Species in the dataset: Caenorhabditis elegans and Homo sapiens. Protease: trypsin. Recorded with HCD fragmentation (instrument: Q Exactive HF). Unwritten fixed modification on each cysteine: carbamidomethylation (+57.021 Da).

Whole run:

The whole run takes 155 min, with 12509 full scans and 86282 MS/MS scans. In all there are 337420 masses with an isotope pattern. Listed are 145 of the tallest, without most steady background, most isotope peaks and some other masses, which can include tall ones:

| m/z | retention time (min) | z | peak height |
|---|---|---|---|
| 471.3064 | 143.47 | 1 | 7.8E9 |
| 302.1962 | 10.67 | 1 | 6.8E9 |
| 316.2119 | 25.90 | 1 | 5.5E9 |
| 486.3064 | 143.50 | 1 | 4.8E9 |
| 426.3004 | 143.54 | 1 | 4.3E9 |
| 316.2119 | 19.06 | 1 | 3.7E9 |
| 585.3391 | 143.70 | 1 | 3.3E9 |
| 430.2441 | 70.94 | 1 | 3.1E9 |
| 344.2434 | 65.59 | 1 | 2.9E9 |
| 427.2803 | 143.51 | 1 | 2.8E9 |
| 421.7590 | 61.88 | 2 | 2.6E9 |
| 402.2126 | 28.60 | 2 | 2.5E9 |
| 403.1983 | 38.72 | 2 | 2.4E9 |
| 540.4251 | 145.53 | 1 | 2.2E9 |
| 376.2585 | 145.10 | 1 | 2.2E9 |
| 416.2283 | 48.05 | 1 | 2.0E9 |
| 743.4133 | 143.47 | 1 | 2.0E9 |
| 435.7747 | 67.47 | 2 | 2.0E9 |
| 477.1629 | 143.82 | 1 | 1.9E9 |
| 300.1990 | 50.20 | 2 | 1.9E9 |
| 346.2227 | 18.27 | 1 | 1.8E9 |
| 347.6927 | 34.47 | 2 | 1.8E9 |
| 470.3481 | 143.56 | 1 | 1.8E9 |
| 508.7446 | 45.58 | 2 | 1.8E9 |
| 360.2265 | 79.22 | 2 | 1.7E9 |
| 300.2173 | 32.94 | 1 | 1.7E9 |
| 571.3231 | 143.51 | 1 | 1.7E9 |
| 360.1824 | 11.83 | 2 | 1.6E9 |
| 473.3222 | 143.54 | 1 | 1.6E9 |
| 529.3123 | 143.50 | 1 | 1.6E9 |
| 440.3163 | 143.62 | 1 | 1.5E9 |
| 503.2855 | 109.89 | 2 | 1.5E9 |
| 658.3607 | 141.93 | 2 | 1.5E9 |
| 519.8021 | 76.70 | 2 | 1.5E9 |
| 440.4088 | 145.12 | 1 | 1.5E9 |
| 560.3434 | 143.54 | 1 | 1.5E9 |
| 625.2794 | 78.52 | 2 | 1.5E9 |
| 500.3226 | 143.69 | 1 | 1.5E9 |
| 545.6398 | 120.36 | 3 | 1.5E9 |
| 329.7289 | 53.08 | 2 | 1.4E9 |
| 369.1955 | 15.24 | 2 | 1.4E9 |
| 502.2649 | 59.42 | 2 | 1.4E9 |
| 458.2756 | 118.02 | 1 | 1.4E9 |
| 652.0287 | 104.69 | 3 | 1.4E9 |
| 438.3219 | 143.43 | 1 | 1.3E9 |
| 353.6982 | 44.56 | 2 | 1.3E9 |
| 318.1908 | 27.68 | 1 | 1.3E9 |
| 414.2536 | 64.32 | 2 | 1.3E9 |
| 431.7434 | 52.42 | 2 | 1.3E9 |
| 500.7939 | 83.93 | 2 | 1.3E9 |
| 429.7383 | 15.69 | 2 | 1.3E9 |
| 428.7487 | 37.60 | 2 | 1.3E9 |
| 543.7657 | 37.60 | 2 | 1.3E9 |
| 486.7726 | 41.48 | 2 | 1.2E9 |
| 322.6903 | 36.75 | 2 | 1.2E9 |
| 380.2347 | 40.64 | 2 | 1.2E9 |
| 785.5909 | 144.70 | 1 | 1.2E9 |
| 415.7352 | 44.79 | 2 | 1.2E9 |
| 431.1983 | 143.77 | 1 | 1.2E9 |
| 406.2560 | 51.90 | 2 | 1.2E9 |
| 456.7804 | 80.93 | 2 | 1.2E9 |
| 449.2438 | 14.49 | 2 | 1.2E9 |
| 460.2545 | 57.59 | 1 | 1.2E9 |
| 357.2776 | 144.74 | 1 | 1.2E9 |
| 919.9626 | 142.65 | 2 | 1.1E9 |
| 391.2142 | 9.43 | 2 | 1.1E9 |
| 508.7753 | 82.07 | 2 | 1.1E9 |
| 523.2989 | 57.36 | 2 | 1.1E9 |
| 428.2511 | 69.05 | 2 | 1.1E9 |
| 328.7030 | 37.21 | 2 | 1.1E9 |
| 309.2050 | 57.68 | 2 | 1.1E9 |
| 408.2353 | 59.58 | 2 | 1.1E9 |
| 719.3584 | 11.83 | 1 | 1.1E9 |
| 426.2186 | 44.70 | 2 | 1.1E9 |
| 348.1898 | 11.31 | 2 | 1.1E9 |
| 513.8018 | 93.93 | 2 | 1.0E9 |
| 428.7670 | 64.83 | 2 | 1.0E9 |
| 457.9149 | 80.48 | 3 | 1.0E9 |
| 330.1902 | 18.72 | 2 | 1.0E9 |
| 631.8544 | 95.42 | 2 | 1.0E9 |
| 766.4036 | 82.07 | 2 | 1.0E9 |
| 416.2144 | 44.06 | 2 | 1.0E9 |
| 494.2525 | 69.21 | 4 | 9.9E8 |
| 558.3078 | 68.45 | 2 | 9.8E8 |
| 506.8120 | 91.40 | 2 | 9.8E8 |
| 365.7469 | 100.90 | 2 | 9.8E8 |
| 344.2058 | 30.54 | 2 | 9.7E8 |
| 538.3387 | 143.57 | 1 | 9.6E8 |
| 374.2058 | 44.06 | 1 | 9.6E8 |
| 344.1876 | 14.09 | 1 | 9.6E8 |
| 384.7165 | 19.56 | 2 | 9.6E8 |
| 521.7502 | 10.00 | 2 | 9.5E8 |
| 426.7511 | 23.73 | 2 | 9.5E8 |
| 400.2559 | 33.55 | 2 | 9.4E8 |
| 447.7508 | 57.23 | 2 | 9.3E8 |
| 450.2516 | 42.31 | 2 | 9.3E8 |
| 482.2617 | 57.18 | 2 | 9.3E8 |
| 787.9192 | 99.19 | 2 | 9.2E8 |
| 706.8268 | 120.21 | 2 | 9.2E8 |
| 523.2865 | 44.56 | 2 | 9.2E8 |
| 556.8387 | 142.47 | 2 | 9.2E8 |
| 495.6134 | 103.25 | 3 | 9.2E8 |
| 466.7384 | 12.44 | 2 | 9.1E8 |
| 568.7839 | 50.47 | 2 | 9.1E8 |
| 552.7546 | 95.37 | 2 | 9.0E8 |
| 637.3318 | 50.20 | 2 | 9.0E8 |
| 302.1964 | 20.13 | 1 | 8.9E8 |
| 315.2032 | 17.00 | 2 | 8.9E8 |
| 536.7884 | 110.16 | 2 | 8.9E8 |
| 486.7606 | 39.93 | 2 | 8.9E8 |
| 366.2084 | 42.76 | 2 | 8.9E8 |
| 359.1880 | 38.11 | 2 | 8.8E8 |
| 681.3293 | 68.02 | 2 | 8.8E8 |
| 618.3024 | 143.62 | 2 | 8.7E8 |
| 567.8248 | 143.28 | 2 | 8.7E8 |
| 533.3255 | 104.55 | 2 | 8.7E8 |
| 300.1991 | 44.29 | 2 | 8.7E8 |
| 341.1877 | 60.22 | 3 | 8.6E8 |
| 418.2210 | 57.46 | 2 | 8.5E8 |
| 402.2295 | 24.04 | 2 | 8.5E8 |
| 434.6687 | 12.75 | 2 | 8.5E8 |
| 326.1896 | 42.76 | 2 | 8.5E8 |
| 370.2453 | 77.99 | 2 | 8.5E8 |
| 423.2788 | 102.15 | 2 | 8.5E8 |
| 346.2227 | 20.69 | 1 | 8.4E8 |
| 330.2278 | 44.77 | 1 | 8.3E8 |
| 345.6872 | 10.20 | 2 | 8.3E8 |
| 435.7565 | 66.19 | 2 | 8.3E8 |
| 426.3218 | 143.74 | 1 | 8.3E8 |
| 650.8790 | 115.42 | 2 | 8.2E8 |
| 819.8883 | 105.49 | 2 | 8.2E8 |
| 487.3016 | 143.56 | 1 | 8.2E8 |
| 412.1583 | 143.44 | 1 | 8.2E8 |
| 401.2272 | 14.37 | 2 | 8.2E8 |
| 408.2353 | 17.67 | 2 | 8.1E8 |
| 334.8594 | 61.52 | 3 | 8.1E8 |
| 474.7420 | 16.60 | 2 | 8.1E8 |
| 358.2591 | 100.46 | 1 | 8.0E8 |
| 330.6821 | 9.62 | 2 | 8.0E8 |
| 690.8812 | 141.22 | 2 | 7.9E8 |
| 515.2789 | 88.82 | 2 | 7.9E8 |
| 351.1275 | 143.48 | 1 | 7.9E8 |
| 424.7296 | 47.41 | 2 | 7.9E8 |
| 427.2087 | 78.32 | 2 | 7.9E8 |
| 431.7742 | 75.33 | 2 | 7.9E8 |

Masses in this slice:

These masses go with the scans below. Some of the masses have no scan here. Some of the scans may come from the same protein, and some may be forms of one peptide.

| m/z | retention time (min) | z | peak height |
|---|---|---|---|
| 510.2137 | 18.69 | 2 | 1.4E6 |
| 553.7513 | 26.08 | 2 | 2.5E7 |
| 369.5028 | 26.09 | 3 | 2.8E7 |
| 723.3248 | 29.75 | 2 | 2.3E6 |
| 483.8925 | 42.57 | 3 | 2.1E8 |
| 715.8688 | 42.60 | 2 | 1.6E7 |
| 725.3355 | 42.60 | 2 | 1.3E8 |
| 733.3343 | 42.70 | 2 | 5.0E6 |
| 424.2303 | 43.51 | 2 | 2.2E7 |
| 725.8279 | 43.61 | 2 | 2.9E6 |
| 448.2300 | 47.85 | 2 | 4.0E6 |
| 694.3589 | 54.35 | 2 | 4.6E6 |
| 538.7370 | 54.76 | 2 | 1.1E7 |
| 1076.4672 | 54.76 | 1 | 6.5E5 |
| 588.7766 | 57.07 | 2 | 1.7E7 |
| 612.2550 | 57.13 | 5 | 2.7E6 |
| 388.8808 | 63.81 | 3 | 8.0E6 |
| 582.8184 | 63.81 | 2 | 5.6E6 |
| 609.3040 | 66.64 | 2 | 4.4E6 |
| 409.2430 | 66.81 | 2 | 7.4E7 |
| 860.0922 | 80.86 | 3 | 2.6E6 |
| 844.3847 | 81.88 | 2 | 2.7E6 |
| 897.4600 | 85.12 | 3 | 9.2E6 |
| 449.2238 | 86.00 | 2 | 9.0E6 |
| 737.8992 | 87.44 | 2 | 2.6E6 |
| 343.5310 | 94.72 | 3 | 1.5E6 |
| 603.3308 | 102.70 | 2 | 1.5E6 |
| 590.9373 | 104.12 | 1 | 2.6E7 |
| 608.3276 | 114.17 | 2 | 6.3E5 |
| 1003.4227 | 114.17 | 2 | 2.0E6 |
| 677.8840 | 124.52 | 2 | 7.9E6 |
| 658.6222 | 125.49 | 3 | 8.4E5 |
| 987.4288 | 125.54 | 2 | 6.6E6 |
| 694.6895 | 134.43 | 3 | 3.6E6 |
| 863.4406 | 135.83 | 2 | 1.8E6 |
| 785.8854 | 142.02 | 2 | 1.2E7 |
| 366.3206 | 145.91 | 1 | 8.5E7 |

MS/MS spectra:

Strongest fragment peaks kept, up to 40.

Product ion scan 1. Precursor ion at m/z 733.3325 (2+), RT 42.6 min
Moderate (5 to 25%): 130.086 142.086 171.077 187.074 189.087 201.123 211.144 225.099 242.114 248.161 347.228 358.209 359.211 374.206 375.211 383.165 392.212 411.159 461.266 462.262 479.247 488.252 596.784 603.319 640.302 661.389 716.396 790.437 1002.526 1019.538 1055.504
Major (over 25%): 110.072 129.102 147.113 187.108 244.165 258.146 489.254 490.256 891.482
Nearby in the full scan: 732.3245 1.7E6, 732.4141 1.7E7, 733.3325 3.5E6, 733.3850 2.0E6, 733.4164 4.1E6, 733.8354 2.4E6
Peak annotations: none made
Rank 1: no peptide assigned

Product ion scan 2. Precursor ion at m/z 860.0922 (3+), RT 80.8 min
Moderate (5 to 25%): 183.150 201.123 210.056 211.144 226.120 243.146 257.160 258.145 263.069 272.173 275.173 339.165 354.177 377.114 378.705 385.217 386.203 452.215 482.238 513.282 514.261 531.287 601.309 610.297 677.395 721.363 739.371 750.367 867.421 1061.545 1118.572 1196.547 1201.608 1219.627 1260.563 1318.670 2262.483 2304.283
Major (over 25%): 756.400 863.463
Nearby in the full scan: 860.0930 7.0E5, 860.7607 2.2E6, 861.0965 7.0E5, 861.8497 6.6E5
Peak annotations:
a2: 183.150
int. TV: 201.123
b2: 211.144
int. QP: 226.120
y2-H2O: 257.160
y2-NH3: 258.145
int. DM[Oxidation]: 263.069
y2: 275.173
int. QPQ: 354.177
int. DM[Oxidation]N: 377.114
y6^2: 378.705
y3-H2O: 385.217
y3-NH3: 386.203
int. QPQQ: 482.238
y4-NH3: 514.261
y4: 531.287
int. PQQQQ: 610.297
b7: 677.395
y6-NH3: 739.371
y6: 756.400
b9: 863.463
y7-NH3: 867.421
b11: 1061.545
b12: 1118.572
b13-H2O: 1201.608
b13: 1219.627
y10: 1260.563
Rank 1: LPIGPAQGEPTGTVDM[Oxidation]NQPQQQQK
Estimated confidence: 90%
From: small monomeric GTPase (rab-5, P91857)

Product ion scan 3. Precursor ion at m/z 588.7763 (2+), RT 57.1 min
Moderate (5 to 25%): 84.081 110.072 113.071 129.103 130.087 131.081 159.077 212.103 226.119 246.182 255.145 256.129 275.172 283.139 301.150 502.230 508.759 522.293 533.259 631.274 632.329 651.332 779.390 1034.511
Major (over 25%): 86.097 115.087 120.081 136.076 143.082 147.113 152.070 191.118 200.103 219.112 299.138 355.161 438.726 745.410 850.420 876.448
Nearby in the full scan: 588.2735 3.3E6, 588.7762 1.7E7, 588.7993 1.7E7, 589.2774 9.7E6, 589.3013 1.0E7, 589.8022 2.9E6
Peak annotations:
imm(K-NH3): 84.081
y1-H2O: 129.103
y1-NH3: 130.087
y1: 147.113
y2: 275.172
y4: 533.259
Rank 1: KEQEEEEQK
Estimated confidence: 50%
From: Apoptotic chromatin condensation inducer in the nucleus (ACIN1, Q9UKV3, Homo sapiens) (or a close relative), if the peptide is right

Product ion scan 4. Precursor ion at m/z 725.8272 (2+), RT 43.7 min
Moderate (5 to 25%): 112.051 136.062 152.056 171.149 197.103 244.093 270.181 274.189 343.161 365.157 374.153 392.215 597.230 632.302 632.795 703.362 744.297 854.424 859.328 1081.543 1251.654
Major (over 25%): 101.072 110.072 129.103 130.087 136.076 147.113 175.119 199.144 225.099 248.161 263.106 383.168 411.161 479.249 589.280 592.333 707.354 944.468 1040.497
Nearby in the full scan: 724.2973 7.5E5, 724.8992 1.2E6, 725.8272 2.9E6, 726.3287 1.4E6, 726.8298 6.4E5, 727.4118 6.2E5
Peak annotations:
imm(H): 110.072
y1-H2O: 129.103
y1-NH3: 130.087
y1: 147.113
int. SH-CO: 197.103
int. SH: 225.099
y2: 248.161
a4: 383.168
y4: 392.215
b4: 411.161
y5: 479.249
y11^2: 589.280
y6: 592.333
b6: 597.230
y12^2: 632.795
y7: 707.354
b7: 744.297
y8: 854.424
b8: 859.328
y10: 1040.497
Rank 1: ADSHGEFN[Deamidated]LSGSTK
Estimated confidence: 99%
From: Transthyretin-like protein 2 (ttr-2, P34500)

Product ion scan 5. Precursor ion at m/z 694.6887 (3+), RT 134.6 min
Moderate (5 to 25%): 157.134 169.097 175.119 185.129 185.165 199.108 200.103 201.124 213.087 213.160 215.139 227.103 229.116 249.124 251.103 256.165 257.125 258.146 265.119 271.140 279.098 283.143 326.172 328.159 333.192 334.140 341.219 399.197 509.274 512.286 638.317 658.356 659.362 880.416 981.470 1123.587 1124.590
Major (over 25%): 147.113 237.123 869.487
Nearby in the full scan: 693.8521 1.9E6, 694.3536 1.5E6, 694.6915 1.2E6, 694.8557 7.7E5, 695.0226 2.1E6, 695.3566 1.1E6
Peak annotations:
y1: 147.113
int. AAI: 256.165
b3: 257.125
y2-NH3: 258.146
int. AQA: 271.140
b4: 328.159
b5: 399.197
y4: 509.274
b6: 512.286
y5: 638.317
y7: 880.416
y8: 981.470
Rank 1: GAQAAIVVYDITNQESFQK
Estimated confidence: 99%
From: small monomeric GTPase (rab-5, P91857)

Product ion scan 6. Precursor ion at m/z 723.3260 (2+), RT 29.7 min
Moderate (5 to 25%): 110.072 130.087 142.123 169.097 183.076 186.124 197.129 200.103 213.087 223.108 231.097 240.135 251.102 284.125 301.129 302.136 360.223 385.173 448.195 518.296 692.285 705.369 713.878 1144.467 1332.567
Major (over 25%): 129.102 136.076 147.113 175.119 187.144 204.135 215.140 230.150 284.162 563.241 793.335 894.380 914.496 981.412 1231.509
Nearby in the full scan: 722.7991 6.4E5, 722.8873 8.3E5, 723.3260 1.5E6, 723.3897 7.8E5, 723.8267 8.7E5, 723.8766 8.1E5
Peak annotations:
imm(Y): 136.076
a2: 187.144
b2-H2O: 197.129
b2: 215.140
b3-H2O: 284.162
y5: 563.241
y6: 692.285
y7: 793.335
y8: 894.380
y9: 981.412
y10: 1144.467
y11: 1231.509
y12: 1332.567
Rank 1: ITSYSTTESGERD
Estimated confidence: 99%
From: C-type LECtin (clec-4, Q9NAK5)

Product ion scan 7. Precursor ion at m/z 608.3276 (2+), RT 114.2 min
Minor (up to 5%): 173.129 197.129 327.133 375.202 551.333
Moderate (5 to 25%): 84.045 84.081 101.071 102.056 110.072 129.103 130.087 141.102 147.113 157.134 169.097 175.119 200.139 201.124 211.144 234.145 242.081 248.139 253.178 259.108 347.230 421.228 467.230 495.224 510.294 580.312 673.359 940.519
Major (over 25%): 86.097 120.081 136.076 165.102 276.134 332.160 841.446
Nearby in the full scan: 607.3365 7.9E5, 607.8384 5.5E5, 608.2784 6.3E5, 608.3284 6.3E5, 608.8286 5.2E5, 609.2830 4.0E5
Peak annotations:
imm(Q-NH3): 84.045
imm(K-NH3): 84.081
imm(L/I): 86.097
imm(Q): 101.071
imm(F): 120.081
y1-H2O: 129.103
y1-NH3: 130.087
imm(Y): 136.076
int. PA-CO: 141.102
y1: 147.113
int. PA: 169.097
int. LS-CO: 173.129
int. VP: 197.129
int. LS: 201.124
y2: 234.145
a2: 248.139
b2-NH3: 259.108
b2: 276.134
int. YY: 327.133
int. PAY: 332.160
y3: 347.230
b3: 375.202
y7^2: 421.228
int. PAYY: 495.224
y4: 510.294
y5: 673.359
y7: 841.446
y8: 940.519
Rank 1: FQVPAYYLSK
Estimated confidence: 99%
From: Actin-related protein 4 (swsn-6, Q9N4N4)

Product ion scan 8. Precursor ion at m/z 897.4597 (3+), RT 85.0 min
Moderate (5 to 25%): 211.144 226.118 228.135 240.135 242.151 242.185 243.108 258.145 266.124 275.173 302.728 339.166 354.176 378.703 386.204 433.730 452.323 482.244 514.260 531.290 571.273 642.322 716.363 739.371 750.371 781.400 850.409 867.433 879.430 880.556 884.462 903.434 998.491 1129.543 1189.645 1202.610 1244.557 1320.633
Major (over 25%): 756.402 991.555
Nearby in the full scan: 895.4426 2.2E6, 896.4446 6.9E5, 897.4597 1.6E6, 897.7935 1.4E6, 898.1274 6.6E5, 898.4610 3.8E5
Compared with scan 2, this peptide measures about 112.10 Da heavier. Shared peaks include that scan's y2, y4, y6 and y6^2.
Peak annotations:
int. LP: 211.144
int. QP: 226.118
b2: 242.185
int. NQ: 243.108
y2-NH3: 258.145
y2: 275.173
int. QPQ: 354.176
y6^2: 378.703
y3-NH3: 386.204
b4: 452.323
y4-NH3: 514.260
y4: 531.290
int. PTGTVD: 571.273
y5-NH3: 642.322
y6-NH3: 739.371
y6: 756.402
b16^2: 781.400
y15^2: 850.409
y7-NH3: 867.433
y7: 884.462
b10: 991.555
y8: 998.491
y9: 1129.543
b12: 1189.645
y10: 1244.557
Rank 1: KLPIGPAQGEPTGTVDMNQPQQQQK
Estimated confidence: 90%
From: small monomeric GTPase (rab-5, P91857)

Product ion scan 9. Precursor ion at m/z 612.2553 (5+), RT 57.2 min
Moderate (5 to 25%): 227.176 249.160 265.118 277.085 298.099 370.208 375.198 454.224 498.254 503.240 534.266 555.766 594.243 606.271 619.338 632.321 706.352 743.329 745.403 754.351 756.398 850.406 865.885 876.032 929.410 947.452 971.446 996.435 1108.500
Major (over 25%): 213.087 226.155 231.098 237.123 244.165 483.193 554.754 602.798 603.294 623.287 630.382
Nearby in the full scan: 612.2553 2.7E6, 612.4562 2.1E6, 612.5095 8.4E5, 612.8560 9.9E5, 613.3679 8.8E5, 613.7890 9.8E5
Peak annotations:
y2-H2O: 226.155
y2: 244.165
y12^3: 503.240
y9^2: 554.754
y5: 606.271
y10^2: 623.287
y6: 743.329
y12^2: 754.351
y8: 971.446
y9: 1108.500
Rank 1: SNTEETCHQEM[Oxidation]ADYVHHLDHCAMPK via the M+1 peak
Estimated confidence: 80%
Could also be: SNTEETCH[Oxidation]QEMADYVHHLDHCAMPK via the M+1 peak 10%
From: Cytochrome b-c1 complex subunit 6 (CELE_T27E9.2, O45864)

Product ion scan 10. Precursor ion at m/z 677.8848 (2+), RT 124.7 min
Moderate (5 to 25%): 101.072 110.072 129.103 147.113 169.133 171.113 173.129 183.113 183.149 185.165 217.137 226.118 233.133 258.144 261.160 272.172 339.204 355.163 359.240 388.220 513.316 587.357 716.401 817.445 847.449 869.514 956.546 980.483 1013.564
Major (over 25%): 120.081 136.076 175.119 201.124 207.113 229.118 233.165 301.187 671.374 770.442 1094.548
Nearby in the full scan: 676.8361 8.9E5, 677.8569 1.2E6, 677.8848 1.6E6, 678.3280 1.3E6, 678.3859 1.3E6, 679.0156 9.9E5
Peak annotations:
y1-H2O: 129.103
y1: 147.113
a2: 201.124
b2: 229.118
int. LGS: 258.144
y3: 301.187
y4: 388.220
y7: 671.374
y8: 770.442
y9: 869.514
y10: 956.546
y11: 1013.564
Rank 1: LDLGSVVPSVSGPK
Estimated confidence: 99%
From: Cytoplasmic aconitate hydratase (aco-1, Q23500)

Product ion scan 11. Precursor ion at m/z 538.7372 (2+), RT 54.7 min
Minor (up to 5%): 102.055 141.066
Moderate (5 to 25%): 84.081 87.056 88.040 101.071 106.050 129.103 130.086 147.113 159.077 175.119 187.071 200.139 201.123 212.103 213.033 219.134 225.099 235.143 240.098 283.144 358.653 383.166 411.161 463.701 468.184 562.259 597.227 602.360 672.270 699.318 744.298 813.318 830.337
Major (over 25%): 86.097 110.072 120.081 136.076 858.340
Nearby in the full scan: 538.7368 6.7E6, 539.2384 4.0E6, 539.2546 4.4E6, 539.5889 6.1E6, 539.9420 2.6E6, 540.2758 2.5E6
Relative to scan 4, this peptide measures about 374.18 Da lighter. The peaks in common include that scan's b4, b6 and b7.
Peak annotations:
imm(L/I): 86.097
imm(N): 87.056
y1-H2O: 88.040
imm(E): 102.055
y1: 106.050
imm(H): 110.072
imm(F): 120.081
a2: 159.077
b2: 187.071
y2-H2O: 201.123
y2: 219.134
int. SH: 225.099
a4: 383.166
b4: 411.161
b5: 468.184
b6: 597.227
b7: 744.298
b8: 858.340
Rank 1: ADSHGEFNLS
Estimated confidence: 99%
From: Transthyretin-like protein 2 (ttr-2, P34500)

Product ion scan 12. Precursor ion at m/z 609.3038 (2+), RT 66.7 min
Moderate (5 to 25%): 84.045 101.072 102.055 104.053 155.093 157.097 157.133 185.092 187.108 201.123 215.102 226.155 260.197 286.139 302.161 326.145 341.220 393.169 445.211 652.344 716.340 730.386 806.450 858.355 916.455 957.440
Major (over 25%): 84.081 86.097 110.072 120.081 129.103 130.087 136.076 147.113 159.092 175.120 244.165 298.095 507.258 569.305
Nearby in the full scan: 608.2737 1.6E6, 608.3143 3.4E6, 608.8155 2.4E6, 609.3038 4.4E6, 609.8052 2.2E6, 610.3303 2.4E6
Peak annotations:
imm(K-NH3): 84.081
imm(L/I): 86.097
imm(M): 104.053
imm(F): 120.081
y1-H2O: 129.103
y1-NH3: 130.087
y1: 147.113
y2-H2O: 226.155
y2: 244.165
int. PGGN: 326.145
int. PSLM[Oxidation]: 445.211
y10^2: 507.258
y6: 569.305
y7-CH4SO: 652.344
y7: 716.340
y9: 916.455
Rank 1: FGPSLM[Oxidation]PGGNPK
Estimated confidence: 99%
From: 6-phosphogluconate dehydrogenase, decarboxylating (T25B9.9, Q17761)

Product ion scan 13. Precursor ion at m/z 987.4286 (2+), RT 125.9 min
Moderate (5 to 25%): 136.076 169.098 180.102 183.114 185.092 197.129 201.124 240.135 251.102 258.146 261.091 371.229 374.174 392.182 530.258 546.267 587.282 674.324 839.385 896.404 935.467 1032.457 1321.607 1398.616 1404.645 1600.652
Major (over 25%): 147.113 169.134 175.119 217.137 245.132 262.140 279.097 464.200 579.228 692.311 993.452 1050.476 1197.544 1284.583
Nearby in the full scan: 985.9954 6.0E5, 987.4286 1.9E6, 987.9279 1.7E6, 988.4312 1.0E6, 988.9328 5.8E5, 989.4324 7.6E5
Peak annotations:
y1: 147.113
a2: 217.137
b2: 245.132
int. ME: 261.091
y2: 262.140
b3: 374.174
y4: 464.200
int. PGFLD: 530.258
y5: 579.228
y6: 692.311
y7: 839.385
y8: 896.404
y9: 993.452
y10-H2O: 1032.457
y10: 1050.476
y11: 1197.544
y12: 1284.583
y13: 1398.616
Rank 1: LMESDNSFGPGFLDSDDK
Estimated confidence: 99%
From: Transthyretin-like protein 2 (ttr-2, P34500)

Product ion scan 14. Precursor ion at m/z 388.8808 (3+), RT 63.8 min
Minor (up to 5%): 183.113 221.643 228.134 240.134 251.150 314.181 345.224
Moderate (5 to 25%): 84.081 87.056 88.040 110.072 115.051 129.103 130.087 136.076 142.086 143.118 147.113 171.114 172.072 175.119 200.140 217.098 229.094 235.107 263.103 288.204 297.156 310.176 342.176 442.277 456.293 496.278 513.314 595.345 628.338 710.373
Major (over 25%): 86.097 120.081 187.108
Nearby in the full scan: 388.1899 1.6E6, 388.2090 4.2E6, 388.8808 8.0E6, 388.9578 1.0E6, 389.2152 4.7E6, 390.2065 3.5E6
Peak annotations:
imm(L/I): 86.097
a1: 87.056
imm(Y): 136.076
b2: 172.072
y1: 175.119
int. GGI: 228.134
b3: 229.094
y2: 288.204
a4: 314.181
b4: 342.176
y5: 710.373
Rank 1: NGGILQYMIR
Estimated confidence: 99%
From: Cytoplasmic aconitate hydratase (aco-1, Q23500)

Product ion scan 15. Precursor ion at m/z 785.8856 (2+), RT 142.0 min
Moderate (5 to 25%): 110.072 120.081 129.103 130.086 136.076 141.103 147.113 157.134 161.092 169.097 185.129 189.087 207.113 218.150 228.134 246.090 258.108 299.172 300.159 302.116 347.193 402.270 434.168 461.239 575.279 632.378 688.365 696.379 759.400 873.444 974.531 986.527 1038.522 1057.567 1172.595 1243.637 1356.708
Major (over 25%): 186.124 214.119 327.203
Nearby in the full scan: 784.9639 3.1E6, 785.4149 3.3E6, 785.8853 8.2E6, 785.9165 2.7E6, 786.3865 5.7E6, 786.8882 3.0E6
Peak annotations:
imm(F): 120.081
y1-H2O: 129.103
y1-NH3: 130.086
y1: 147.113
a2: 161.092
b2: 189.087
y2: 218.150
b3-H2O: 302.116
y4: 402.270
b4: 434.168
y6-CH4SO: 632.378
y6: 696.379
y9-CH4SO: 974.531
y9: 1038.522
Rank 1: TSMNVNDIFM[Oxidation]AIAK
Estimated confidence: 99%
From: small monomeric GTPase (rab-5, P91857)

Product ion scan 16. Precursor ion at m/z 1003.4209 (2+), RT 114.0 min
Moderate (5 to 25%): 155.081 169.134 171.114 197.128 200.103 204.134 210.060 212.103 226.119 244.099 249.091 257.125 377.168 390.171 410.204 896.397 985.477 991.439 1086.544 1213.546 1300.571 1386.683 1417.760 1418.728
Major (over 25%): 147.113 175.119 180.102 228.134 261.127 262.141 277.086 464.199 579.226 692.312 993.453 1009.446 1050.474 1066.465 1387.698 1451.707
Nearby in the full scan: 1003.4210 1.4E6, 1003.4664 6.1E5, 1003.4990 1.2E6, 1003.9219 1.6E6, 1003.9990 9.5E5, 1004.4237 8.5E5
Compared with scan 13, this peptide measures about 31.98 Da heavier. The peaks in common include scan 13's y1, y2, y4, y5, y6 and y8.
Peak annotations:
y1: 147.113
b2-CH4SO: 197.128
b2: 261.127
y2: 262.141
y3: 377.168
b3: 390.171
y4: 464.199
y5: 579.226
y6: 692.312
y8: 896.397
y9-H2O: 991.439
y9: 1009.446
y10: 1066.465
y11: 1213.546
y12: 1300.571
Rank 1: LM[Oxidation]ESDNSFGP[Oxidation]GFLDSDDK
Estimated confidence: 70%
From: Transthyretin-like protein 2 (ttr-2, P34500), if the peptide is right

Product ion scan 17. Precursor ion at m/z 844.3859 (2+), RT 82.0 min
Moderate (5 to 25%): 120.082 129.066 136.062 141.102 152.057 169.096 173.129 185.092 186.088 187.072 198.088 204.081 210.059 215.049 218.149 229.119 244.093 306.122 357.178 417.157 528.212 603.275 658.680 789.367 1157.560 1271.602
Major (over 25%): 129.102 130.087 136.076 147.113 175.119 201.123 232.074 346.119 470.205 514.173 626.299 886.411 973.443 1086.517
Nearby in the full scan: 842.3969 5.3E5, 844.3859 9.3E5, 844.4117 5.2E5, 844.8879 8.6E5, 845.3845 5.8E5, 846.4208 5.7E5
Peak annotations:
y1-H2O: 129.102
y1-NH3: 130.087
imm(Y): 136.076
y1: 147.113
int. LS-CO: 173.129
int. SP: 185.092
int. GQ: 186.088
int. LS: 201.123
a2: 204.081
b2: 232.074
int. CGQ: 346.119
b4: 417.157
y3: 470.205
b5-NH3: 514.173
y5: 626.299
y6: 789.367
y7: 886.411
y8: 973.443
y9: 1086.517
y10: 1157.560
y11: 1271.602
Rank 1: ACGQNALSPYGVCYK
Estimated confidence: 99%
From: EGF-like domain-containing protein (kola-3, H2KYC9)

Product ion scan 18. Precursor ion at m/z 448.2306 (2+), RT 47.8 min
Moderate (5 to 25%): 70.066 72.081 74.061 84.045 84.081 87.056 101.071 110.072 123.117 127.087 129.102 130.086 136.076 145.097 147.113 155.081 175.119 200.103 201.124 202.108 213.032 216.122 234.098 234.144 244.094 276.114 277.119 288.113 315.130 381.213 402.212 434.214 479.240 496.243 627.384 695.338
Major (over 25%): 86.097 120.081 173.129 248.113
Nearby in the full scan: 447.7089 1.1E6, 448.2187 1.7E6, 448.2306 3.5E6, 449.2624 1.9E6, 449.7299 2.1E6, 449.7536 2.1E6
Peak annotations:
imm(Q-NH3): 84.045
imm(K-NH3): 84.081
imm(L/I): 86.097
imm(Q): 101.071
imm(F): 120.081
y1-H2O: 129.102
y1-NH3: 130.086
y1: 147.113
a2: 173.129
int. AQ: 200.103
b2: 201.124
y2: 234.144
int. QD: 244.094
int. AQD: 315.130
y3: 381.213
y4: 496.243
y6: 695.338
Rank 1: SLAQDFSK
Estimated confidence: 99%
From: Cytoplasmic aconitate hydratase (aco-1, Q23500)

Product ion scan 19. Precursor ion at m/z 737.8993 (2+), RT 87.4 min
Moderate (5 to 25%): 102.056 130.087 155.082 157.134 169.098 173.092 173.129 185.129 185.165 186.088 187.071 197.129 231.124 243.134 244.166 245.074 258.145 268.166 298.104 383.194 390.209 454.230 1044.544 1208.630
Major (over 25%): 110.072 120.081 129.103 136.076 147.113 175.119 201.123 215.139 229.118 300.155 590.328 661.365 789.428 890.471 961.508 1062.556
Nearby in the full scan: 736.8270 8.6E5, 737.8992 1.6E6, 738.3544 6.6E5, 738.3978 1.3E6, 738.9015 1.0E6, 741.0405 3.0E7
Peak annotations:
int. TA-H2O: 155.082
int. AL-CO: 157.134
int. TA: 173.092
y1: 175.119
int. AL: 185.129
int. N[Deamidated]A: 187.071
int. LT-H2O: 197.129
a2: 201.123
int. LT: 215.139
b2: 229.118
b3: 300.155
y3: 390.209
y5: 590.328
y6: 661.365
y7: 789.428
y8: 890.471
y9: 961.508
y10-H2O: 1044.544
y10: 1062.556
Rank 1: LN[Deamidated]ALTATQASINTR
Estimated confidence: 98%
From: EGF-like domain-containing protein (kola-3, H2KYC9)

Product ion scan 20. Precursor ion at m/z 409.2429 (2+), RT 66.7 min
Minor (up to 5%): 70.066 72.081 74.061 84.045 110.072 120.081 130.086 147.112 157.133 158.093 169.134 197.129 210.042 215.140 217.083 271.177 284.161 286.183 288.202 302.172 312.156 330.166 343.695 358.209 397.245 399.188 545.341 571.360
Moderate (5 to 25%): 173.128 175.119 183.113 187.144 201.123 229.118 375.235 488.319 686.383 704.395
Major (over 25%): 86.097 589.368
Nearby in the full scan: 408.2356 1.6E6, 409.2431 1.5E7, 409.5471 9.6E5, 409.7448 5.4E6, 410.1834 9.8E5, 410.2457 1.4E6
Peak annotations:
imm(T): 74.061
imm(L/I): 86.097
y1-NH3: 158.093
y1: 175.119
int. TL-CO: 187.144
int. TL-H2O: 197.129
a2: 201.123
int. TL: 215.140
int. DT: 217.083
b2: 229.118
y2-NH3: 271.177
y5-H2O^2: 286.183
y2: 288.202
a3: 302.172
b3-H2O: 312.156
b3: 330.166
y6-H2O^2: 343.695
y3-NH3: 358.209
y3: 375.235
y4: 488.319
y5-H2O: 571.360
y5: 589.368
y6-H2O: 686.383
y6: 704.395
Rank 1: LDTLSIR
Estimated confidence: 90%
Could also be: IDTLSIR 5%
From: Probable small nuclear ribonucleoprotein Sm D1 (snr-3, Q10013)

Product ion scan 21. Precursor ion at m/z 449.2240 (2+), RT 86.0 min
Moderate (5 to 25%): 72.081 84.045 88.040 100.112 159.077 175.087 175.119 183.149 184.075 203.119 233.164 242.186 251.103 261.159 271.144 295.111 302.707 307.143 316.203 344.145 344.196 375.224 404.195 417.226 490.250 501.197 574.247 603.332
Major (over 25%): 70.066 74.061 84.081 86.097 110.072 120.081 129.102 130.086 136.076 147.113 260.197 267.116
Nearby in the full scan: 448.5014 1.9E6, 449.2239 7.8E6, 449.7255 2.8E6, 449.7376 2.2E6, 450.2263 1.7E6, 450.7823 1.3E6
Peak annotations:
imm(K-NH3): 84.081
imm(L/I): 86.097
imm(D): 88.040
imm(F): 120.081
y1-H2O: 129.102
y1-NH3: 130.086
y1: 147.113
int. FL-CO: 233.164
y2-H2O: 242.186
y2: 260.197
int. FL: 261.159
a2: 267.116
b2: 295.111
int. LDD: 344.145
b3-CH4SO: 344.196
y3: 375.224
p-CH4SO^2: 417.226
y4: 490.250
b5-CH4SO: 574.247
y5: 603.332
Rank 1: M[Oxidation]FLDDLK
Estimated confidence: 99%
From: MARVEL domain-containing protein (clc-15, Q1ZXT9)

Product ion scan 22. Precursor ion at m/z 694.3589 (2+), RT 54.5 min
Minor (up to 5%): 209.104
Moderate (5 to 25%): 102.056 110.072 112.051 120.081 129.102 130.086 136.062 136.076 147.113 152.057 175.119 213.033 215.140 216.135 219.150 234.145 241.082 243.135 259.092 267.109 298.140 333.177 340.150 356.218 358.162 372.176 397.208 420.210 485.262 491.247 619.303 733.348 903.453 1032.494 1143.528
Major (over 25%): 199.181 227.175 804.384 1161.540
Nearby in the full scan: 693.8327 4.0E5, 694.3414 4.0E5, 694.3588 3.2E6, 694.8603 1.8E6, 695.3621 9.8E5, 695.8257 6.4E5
Peak annotations:
imm(E): 102.056
y1-H2O: 129.102
y1-NH3: 130.086
y1: 147.113
a2: 199.181
int. IE-CO: 215.140
b2: 227.175
int. EE-H2O: 241.082
int. IE: 243.135
int. EE: 259.092
y3: 333.177
int. EEV-H2O: 340.150
b3: 356.218
int. EEV: 358.162
int. IEE: 372.176
y4: 420.210
b4: 485.262
y5: 491.247
y6: 619.303
y7: 733.348
y8: 804.384
y9: 903.453
y10: 1032.494
y11-H2O: 1143.528
y11: 1161.540
Rank 1: IIEEVANQASGEK
Estimated confidence: 99%
From: UPF0496 protein (CELE_R09A1.3, O61933)

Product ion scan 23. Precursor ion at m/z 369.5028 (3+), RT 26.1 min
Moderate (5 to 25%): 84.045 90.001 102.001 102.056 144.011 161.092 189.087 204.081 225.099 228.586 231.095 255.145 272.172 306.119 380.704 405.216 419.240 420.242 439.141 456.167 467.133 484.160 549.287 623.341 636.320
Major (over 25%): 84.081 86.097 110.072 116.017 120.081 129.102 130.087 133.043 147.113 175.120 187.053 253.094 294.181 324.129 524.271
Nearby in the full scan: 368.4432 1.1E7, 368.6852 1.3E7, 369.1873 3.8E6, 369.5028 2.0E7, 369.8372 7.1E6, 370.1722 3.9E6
Peak annotations:
imm(E-H2O): 84.045
imm(K-NH3): 84.081
imm(E): 102.056
imm(H): 110.072
imm(F): 120.081
y1-H2O: 129.102
y1-NH3: 130.087
a1: 133.043
y1: 147.113
a2: 204.081
int. DH-CO: 225.099
int. DH: 253.094
y2: 294.181
int. ADH: 324.129
y6^2: 380.704
y3-H2O: 405.216
a4: 456.167
b4: 484.160
y4: 524.271
y5: 623.341
Rank 1: CADHVTEFK
Estimated confidence: 99%
From: Cytochrome b-c1 complex subunit 6 (CELE_T27E9.2, O45864)

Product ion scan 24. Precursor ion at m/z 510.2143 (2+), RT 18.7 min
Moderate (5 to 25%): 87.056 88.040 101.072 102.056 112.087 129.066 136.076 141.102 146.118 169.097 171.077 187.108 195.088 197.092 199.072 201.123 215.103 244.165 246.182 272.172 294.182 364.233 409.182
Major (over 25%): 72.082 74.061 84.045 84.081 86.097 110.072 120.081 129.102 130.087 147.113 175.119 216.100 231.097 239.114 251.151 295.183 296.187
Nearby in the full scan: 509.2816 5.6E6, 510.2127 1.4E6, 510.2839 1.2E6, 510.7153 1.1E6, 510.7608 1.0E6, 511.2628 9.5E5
Peak annotations:
a1: 74.061
imm(E-H2O): 84.045
imm(K-NH3): 84.081
imm(N): 87.056
imm(E): 102.056
imm(F): 120.081
y1-H2O: 129.102
y1-NH3: 130.087
y1: 147.113
b2-NH3: 199.072
b2: 216.100
Rank 1: TNM[Oxidation]ESFM[Oxidation]K
Estimated confidence: 90%
From: Actin-related protein 4 (swsn-6, Q9N4N4)

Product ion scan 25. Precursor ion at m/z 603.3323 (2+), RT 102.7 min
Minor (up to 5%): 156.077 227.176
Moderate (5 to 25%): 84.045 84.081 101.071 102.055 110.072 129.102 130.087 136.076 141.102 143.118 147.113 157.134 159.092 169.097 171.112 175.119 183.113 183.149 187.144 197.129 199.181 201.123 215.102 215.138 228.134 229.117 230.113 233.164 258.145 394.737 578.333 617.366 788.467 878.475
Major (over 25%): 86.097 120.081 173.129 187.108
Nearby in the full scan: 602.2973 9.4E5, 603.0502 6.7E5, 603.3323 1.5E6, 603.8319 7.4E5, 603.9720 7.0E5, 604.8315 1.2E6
Peak annotations:
imm(Q-NH3): 84.045
imm(K-NH3): 84.081
imm(L/I): 86.097
imm(Q): 101.071
imm(F): 120.081
y1-H2O: 129.102
y1-NH3: 130.087
y1: 147.113
a2: 187.108
b2: 215.102
y6: 617.366
y8: 878.475
Rank 1: DVINFTQAAVK
Estimated confidence: 90%
From: UPF0496 protein (CELE_R09A1.3, O61933)

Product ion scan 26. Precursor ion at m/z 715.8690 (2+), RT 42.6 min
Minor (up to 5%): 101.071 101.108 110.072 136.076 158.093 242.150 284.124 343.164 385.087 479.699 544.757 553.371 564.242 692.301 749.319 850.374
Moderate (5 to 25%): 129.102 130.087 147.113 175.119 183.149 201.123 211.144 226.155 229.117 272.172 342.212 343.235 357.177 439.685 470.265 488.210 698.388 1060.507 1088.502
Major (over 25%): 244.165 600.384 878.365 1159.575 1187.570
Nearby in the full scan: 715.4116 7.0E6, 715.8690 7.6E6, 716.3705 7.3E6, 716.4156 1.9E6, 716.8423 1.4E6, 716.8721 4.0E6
Peak annotations:
imm(Q): 101.071
imm(K): 101.108
y1-H2O: 129.102
y1-NH3: 130.087
imm(Y): 136.076
y1: 147.113
int. PI-CO: 183.149
int. PI: 211.144
y2-H2O: 226.155
y2: 244.165
int. GEP: 284.124
y3: 343.235
b7^2: 439.685
b8-NH3^2: 479.699
b8^2: 488.210
b9^2: 544.757
y5: 553.371
b4: 564.242
b5: 692.301
b6: 749.319
a7: 850.374
b7: 878.365
a9: 1060.507
b9: 1088.502
a10: 1159.575
b10: 1187.570
Rank 1: YRDEQGEPIVPK
Estimated confidence: 99%
From: 6-phosphogluconate dehydrogenase, decarboxylating (T25B9.9, Q17761)

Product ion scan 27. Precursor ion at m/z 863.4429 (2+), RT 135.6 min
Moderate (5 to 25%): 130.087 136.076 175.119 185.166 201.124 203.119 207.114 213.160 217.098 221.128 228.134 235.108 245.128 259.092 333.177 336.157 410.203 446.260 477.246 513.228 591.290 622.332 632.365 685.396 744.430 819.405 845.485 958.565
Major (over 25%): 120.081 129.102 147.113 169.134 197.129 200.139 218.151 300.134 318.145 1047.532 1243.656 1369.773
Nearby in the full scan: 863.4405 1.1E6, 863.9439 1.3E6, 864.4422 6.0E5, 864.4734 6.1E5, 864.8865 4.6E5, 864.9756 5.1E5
Peak annotations:
imm(F): 120.081
y1-H2O: 129.102
y1-NH3: 130.087
y1: 147.113
int. PV-CO: 169.134
int. VL-CO: 185.166
int. PV: 197.129
y2-H2O: 200.139
y2-NH3: 201.124
a2: 207.114
int. VL: 213.160
b2-H2O: 217.098
y2: 218.151
b2: 235.108
int. FP: 245.128
b3-H2O: 318.145
y3: 333.177
b3: 336.157
y4: 446.260
int. PVSND: 513.228
y12^2: 622.332
y6: 632.365
y10: 1047.532
y12: 1243.656
Rank 1: FSTFPVSNDVSVLDAK
Estimated confidence: 99%
From: EGF-like domain-containing protein (kola-3, H2KYC9)

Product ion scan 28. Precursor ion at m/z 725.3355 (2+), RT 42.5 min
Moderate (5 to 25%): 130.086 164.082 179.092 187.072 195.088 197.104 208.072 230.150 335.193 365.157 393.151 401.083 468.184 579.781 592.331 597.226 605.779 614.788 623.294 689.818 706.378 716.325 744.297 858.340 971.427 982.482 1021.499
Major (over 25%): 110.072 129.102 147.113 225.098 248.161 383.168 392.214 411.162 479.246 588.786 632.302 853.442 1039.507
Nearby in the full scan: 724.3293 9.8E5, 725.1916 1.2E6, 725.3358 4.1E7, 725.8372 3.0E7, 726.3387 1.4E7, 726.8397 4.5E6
Against scan 4, this peptide measures about 0.98 Da lighter. Shared peaks include that scan's b4, b6, b7, y1, y2, y4, y5 and y6. Moved by the same mass, divided by the ion's charge: scan 4's b8 to 858.340, y7 to 706.378, y8 to 853.442, y10 to 1039.507, y11^2 to 588.786.
Peak annotations:
imm(H): 110.072
y1-H2O: 129.102
y1-NH3: 130.086
y1: 147.113
b2: 187.072
int. HG: 195.088
int. SH-CO: 197.104
int. SH: 225.098
y2-H2O: 230.150
y2: 248.161
y3: 335.193
a4: 383.168
y4: 392.214
b4-H2O: 393.151
b4: 411.162
b5: 468.184
y5: 479.246
y11-H2O^2: 579.781
y11^2: 588.786
y6: 592.331
b6: 597.226
y12-H2O^2: 623.294
y12^2: 632.302
y13^2: 689.818
y7: 706.378
p-H2O^2: 716.325
b7: 744.297
y8: 853.442
b8: 858.340
b9: 971.427
y9: 982.482
y10-H2O: 1021.499
y10: 1039.507
Rank 1: ADSHGEFNLSGSTK
Estimated confidence: 99%
From: Transthyretin-like protein 2 (ttr-2, P34500)

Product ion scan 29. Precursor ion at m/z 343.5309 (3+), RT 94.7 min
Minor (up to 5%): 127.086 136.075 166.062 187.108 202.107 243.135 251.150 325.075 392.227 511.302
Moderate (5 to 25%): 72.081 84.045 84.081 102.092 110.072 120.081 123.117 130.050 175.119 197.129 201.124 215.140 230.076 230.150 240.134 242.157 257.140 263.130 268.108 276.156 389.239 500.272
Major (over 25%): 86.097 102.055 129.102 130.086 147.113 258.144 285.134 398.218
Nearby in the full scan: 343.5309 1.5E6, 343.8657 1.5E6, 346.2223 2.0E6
Peak annotations:
imm(E-H2O): 84.045
imm(K-NH3): 84.081
imm(L/I): 86.097
imm(E): 102.055
imm(H): 110.072
imm(F): 120.081
y1-H2O: 129.102
y1-NH3: 130.086
y1: 147.113
int. LE-CO: 215.140
int. LE: 243.135
int. HL: 251.150
a2: 257.140
y2-H2O: 258.144
y2: 276.156
b2: 285.134
y3: 389.239
b3: 398.218
y4-H2O: 500.272
b4: 511.302
Rank 1: FHLLELEK
Estimated confidence: 99%
From: Homeobox protein unc-62 (unc-62, Q9N5D6) (or a close relative)

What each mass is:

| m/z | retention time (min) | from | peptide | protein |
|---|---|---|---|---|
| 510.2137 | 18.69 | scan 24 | TNM[Oxidation]ESFM[Oxidation]K | swsn-6 |
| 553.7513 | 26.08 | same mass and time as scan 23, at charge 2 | CADHVTEFK | Cytochrome b-c1 complex subunit 6 (O45864) |
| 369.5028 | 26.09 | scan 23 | CADHVTEFK | Cytochrome b-c1 complex subunit 6 (O45864) |
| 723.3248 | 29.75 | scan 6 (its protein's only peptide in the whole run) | ITSYSTTESGERD | clec-4 (rests on one peptide) |
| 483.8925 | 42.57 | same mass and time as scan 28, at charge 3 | ADSHGEFNLSGSTK | ttr-2 |
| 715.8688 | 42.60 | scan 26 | YRDEQGEPIVPK | T25B9.9 |
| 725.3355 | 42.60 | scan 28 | ADSHGEFNLSGSTK | ttr-2 |
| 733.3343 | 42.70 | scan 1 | unknown | - |
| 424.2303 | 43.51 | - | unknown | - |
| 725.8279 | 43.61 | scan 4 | ADSHGEFN[Deamidated]LSGSTK | ttr-2 |
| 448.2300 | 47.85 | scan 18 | SLAQDFSK | aco-1 |
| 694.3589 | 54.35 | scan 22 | IIEEVANQASGEK | UPF0496 protein (O61933) |
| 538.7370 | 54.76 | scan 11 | ADSHGEFNLS | ttr-2 |
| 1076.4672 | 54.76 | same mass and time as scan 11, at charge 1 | ADSHGEFNLS | ttr-2 |
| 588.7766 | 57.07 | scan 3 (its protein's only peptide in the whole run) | KEQEEEEQK (uncertain) | ACIN1 (or a close relative), if the peptide is right (rests on one peptide) |
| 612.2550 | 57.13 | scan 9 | SNTEETCHQEM[Oxidation]ADYVHHLDHCAMPK via the M+1 peak (site uncertain) | Cytochrome b-c1 complex subunit 6 (O45864) |
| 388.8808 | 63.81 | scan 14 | NGGILQYMIR | aco-1 |
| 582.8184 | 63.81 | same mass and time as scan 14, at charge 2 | NGGILQYMIR | aco-1 |
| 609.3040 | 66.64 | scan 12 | FGPSLM[Oxidation]PGGNPK | T25B9.9 |
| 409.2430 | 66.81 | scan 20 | LDTLSIR | snr-3 |
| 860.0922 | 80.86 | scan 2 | LPIGPAQGEPTGTVDM[Oxidation]NQPQQQQK | rab-5 |
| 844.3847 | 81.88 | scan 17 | ACGQNALSPYGVCYK | kola-3 |
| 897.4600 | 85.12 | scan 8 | KLPIGPAQGEPTGTVDMNQPQQQQK | rab-5 |
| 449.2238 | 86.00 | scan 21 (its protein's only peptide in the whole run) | M[Oxidation]FLDDLK | clc-15 (rests on one peptide) |
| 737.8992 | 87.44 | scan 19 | LN[Deamidated]ALTATQASINTR | kola-3 |
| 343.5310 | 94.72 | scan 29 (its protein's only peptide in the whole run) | FHLLELEK | unc-62 (or a close relative) (rests on one peptide) |
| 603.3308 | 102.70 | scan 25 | DVINFTQAAVK | UPF0496 protein (O61933) |
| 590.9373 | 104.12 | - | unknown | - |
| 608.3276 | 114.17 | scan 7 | FQVPAYYLSK | swsn-6 |
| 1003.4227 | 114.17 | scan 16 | LM[Oxidation]ESDNSFGP[Oxidation]GFLDSDDK (uncertain) | ttr-2, if the peptide is right |
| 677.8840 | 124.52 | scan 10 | LDLGSVVPSVSGPK | aco-1 |
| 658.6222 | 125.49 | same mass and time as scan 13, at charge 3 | LMESDNSFGPGFLDSDDK | ttr-2 |
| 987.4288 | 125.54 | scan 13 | LMESDNSFGPGFLDSDDK | ttr-2 |
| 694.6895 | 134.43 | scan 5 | GAQAAIVVYDITNQESFQK | rab-5 |
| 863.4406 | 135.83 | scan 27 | FSTFPVSNDVSVLDAK | kola-3 |
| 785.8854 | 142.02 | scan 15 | TSMNVNDIFM[Oxidation]AIAK | rab-5 |
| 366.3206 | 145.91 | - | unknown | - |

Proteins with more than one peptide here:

- Scans 2, 5, 8 and 15: 4 peptides of small monomeric GTPase (rab-5, P91857). These scans cover residues 91-109 and 165-203 of its 208 residues.
- Scans 4, 11, 13 and 28: 3 peptides of Transthyretin-like protein 2 (ttr-2, P34500). These scans cover residues 47-64 and 70-83 of its 148 residues. Scan 16 may belong here too.
- Scans 7 and 24: 2 peptides of Actin-related protein 4 (swsn-6, Q9N4N4). These scans cover residues 88-95 and 150-159 of its 436 residues.
- Scans 9 and 23: 2 peptides of Cytochrome b-c1 complex subunit 6 (CELE_T27E9.2, O45864). These scans cover residues 23-31 and 45-69 of its 75 residues.
- Scans 10, 14 and 18: 3 peptides of Cytoplasmic aconitate hydratase (aco-1, Q23500). These scans cover residues 360-373, 383-390 and 874-883 of its 887 residues.
- Scans 12 and 26: 2 peptides of 6-phosphogluconate dehydrogenase, decarboxylating (T25B9.9, Q17761). These scans cover residues 137-148 and 241-252 of its 484 residues.
- Scans 17, 19 and 27: 3 peptides of EGF-like domain-containing protein (kola-3, H2KYC9). These scans cover residues 86-101, 160-173 and 365-379 of its 506 residues.
- Scans 22 and 25: 2 peptides of UPF0496 protein (CELE_R09A1.3, O61933). These scans cover residues 158-170 and 244-254 of its 317 residues.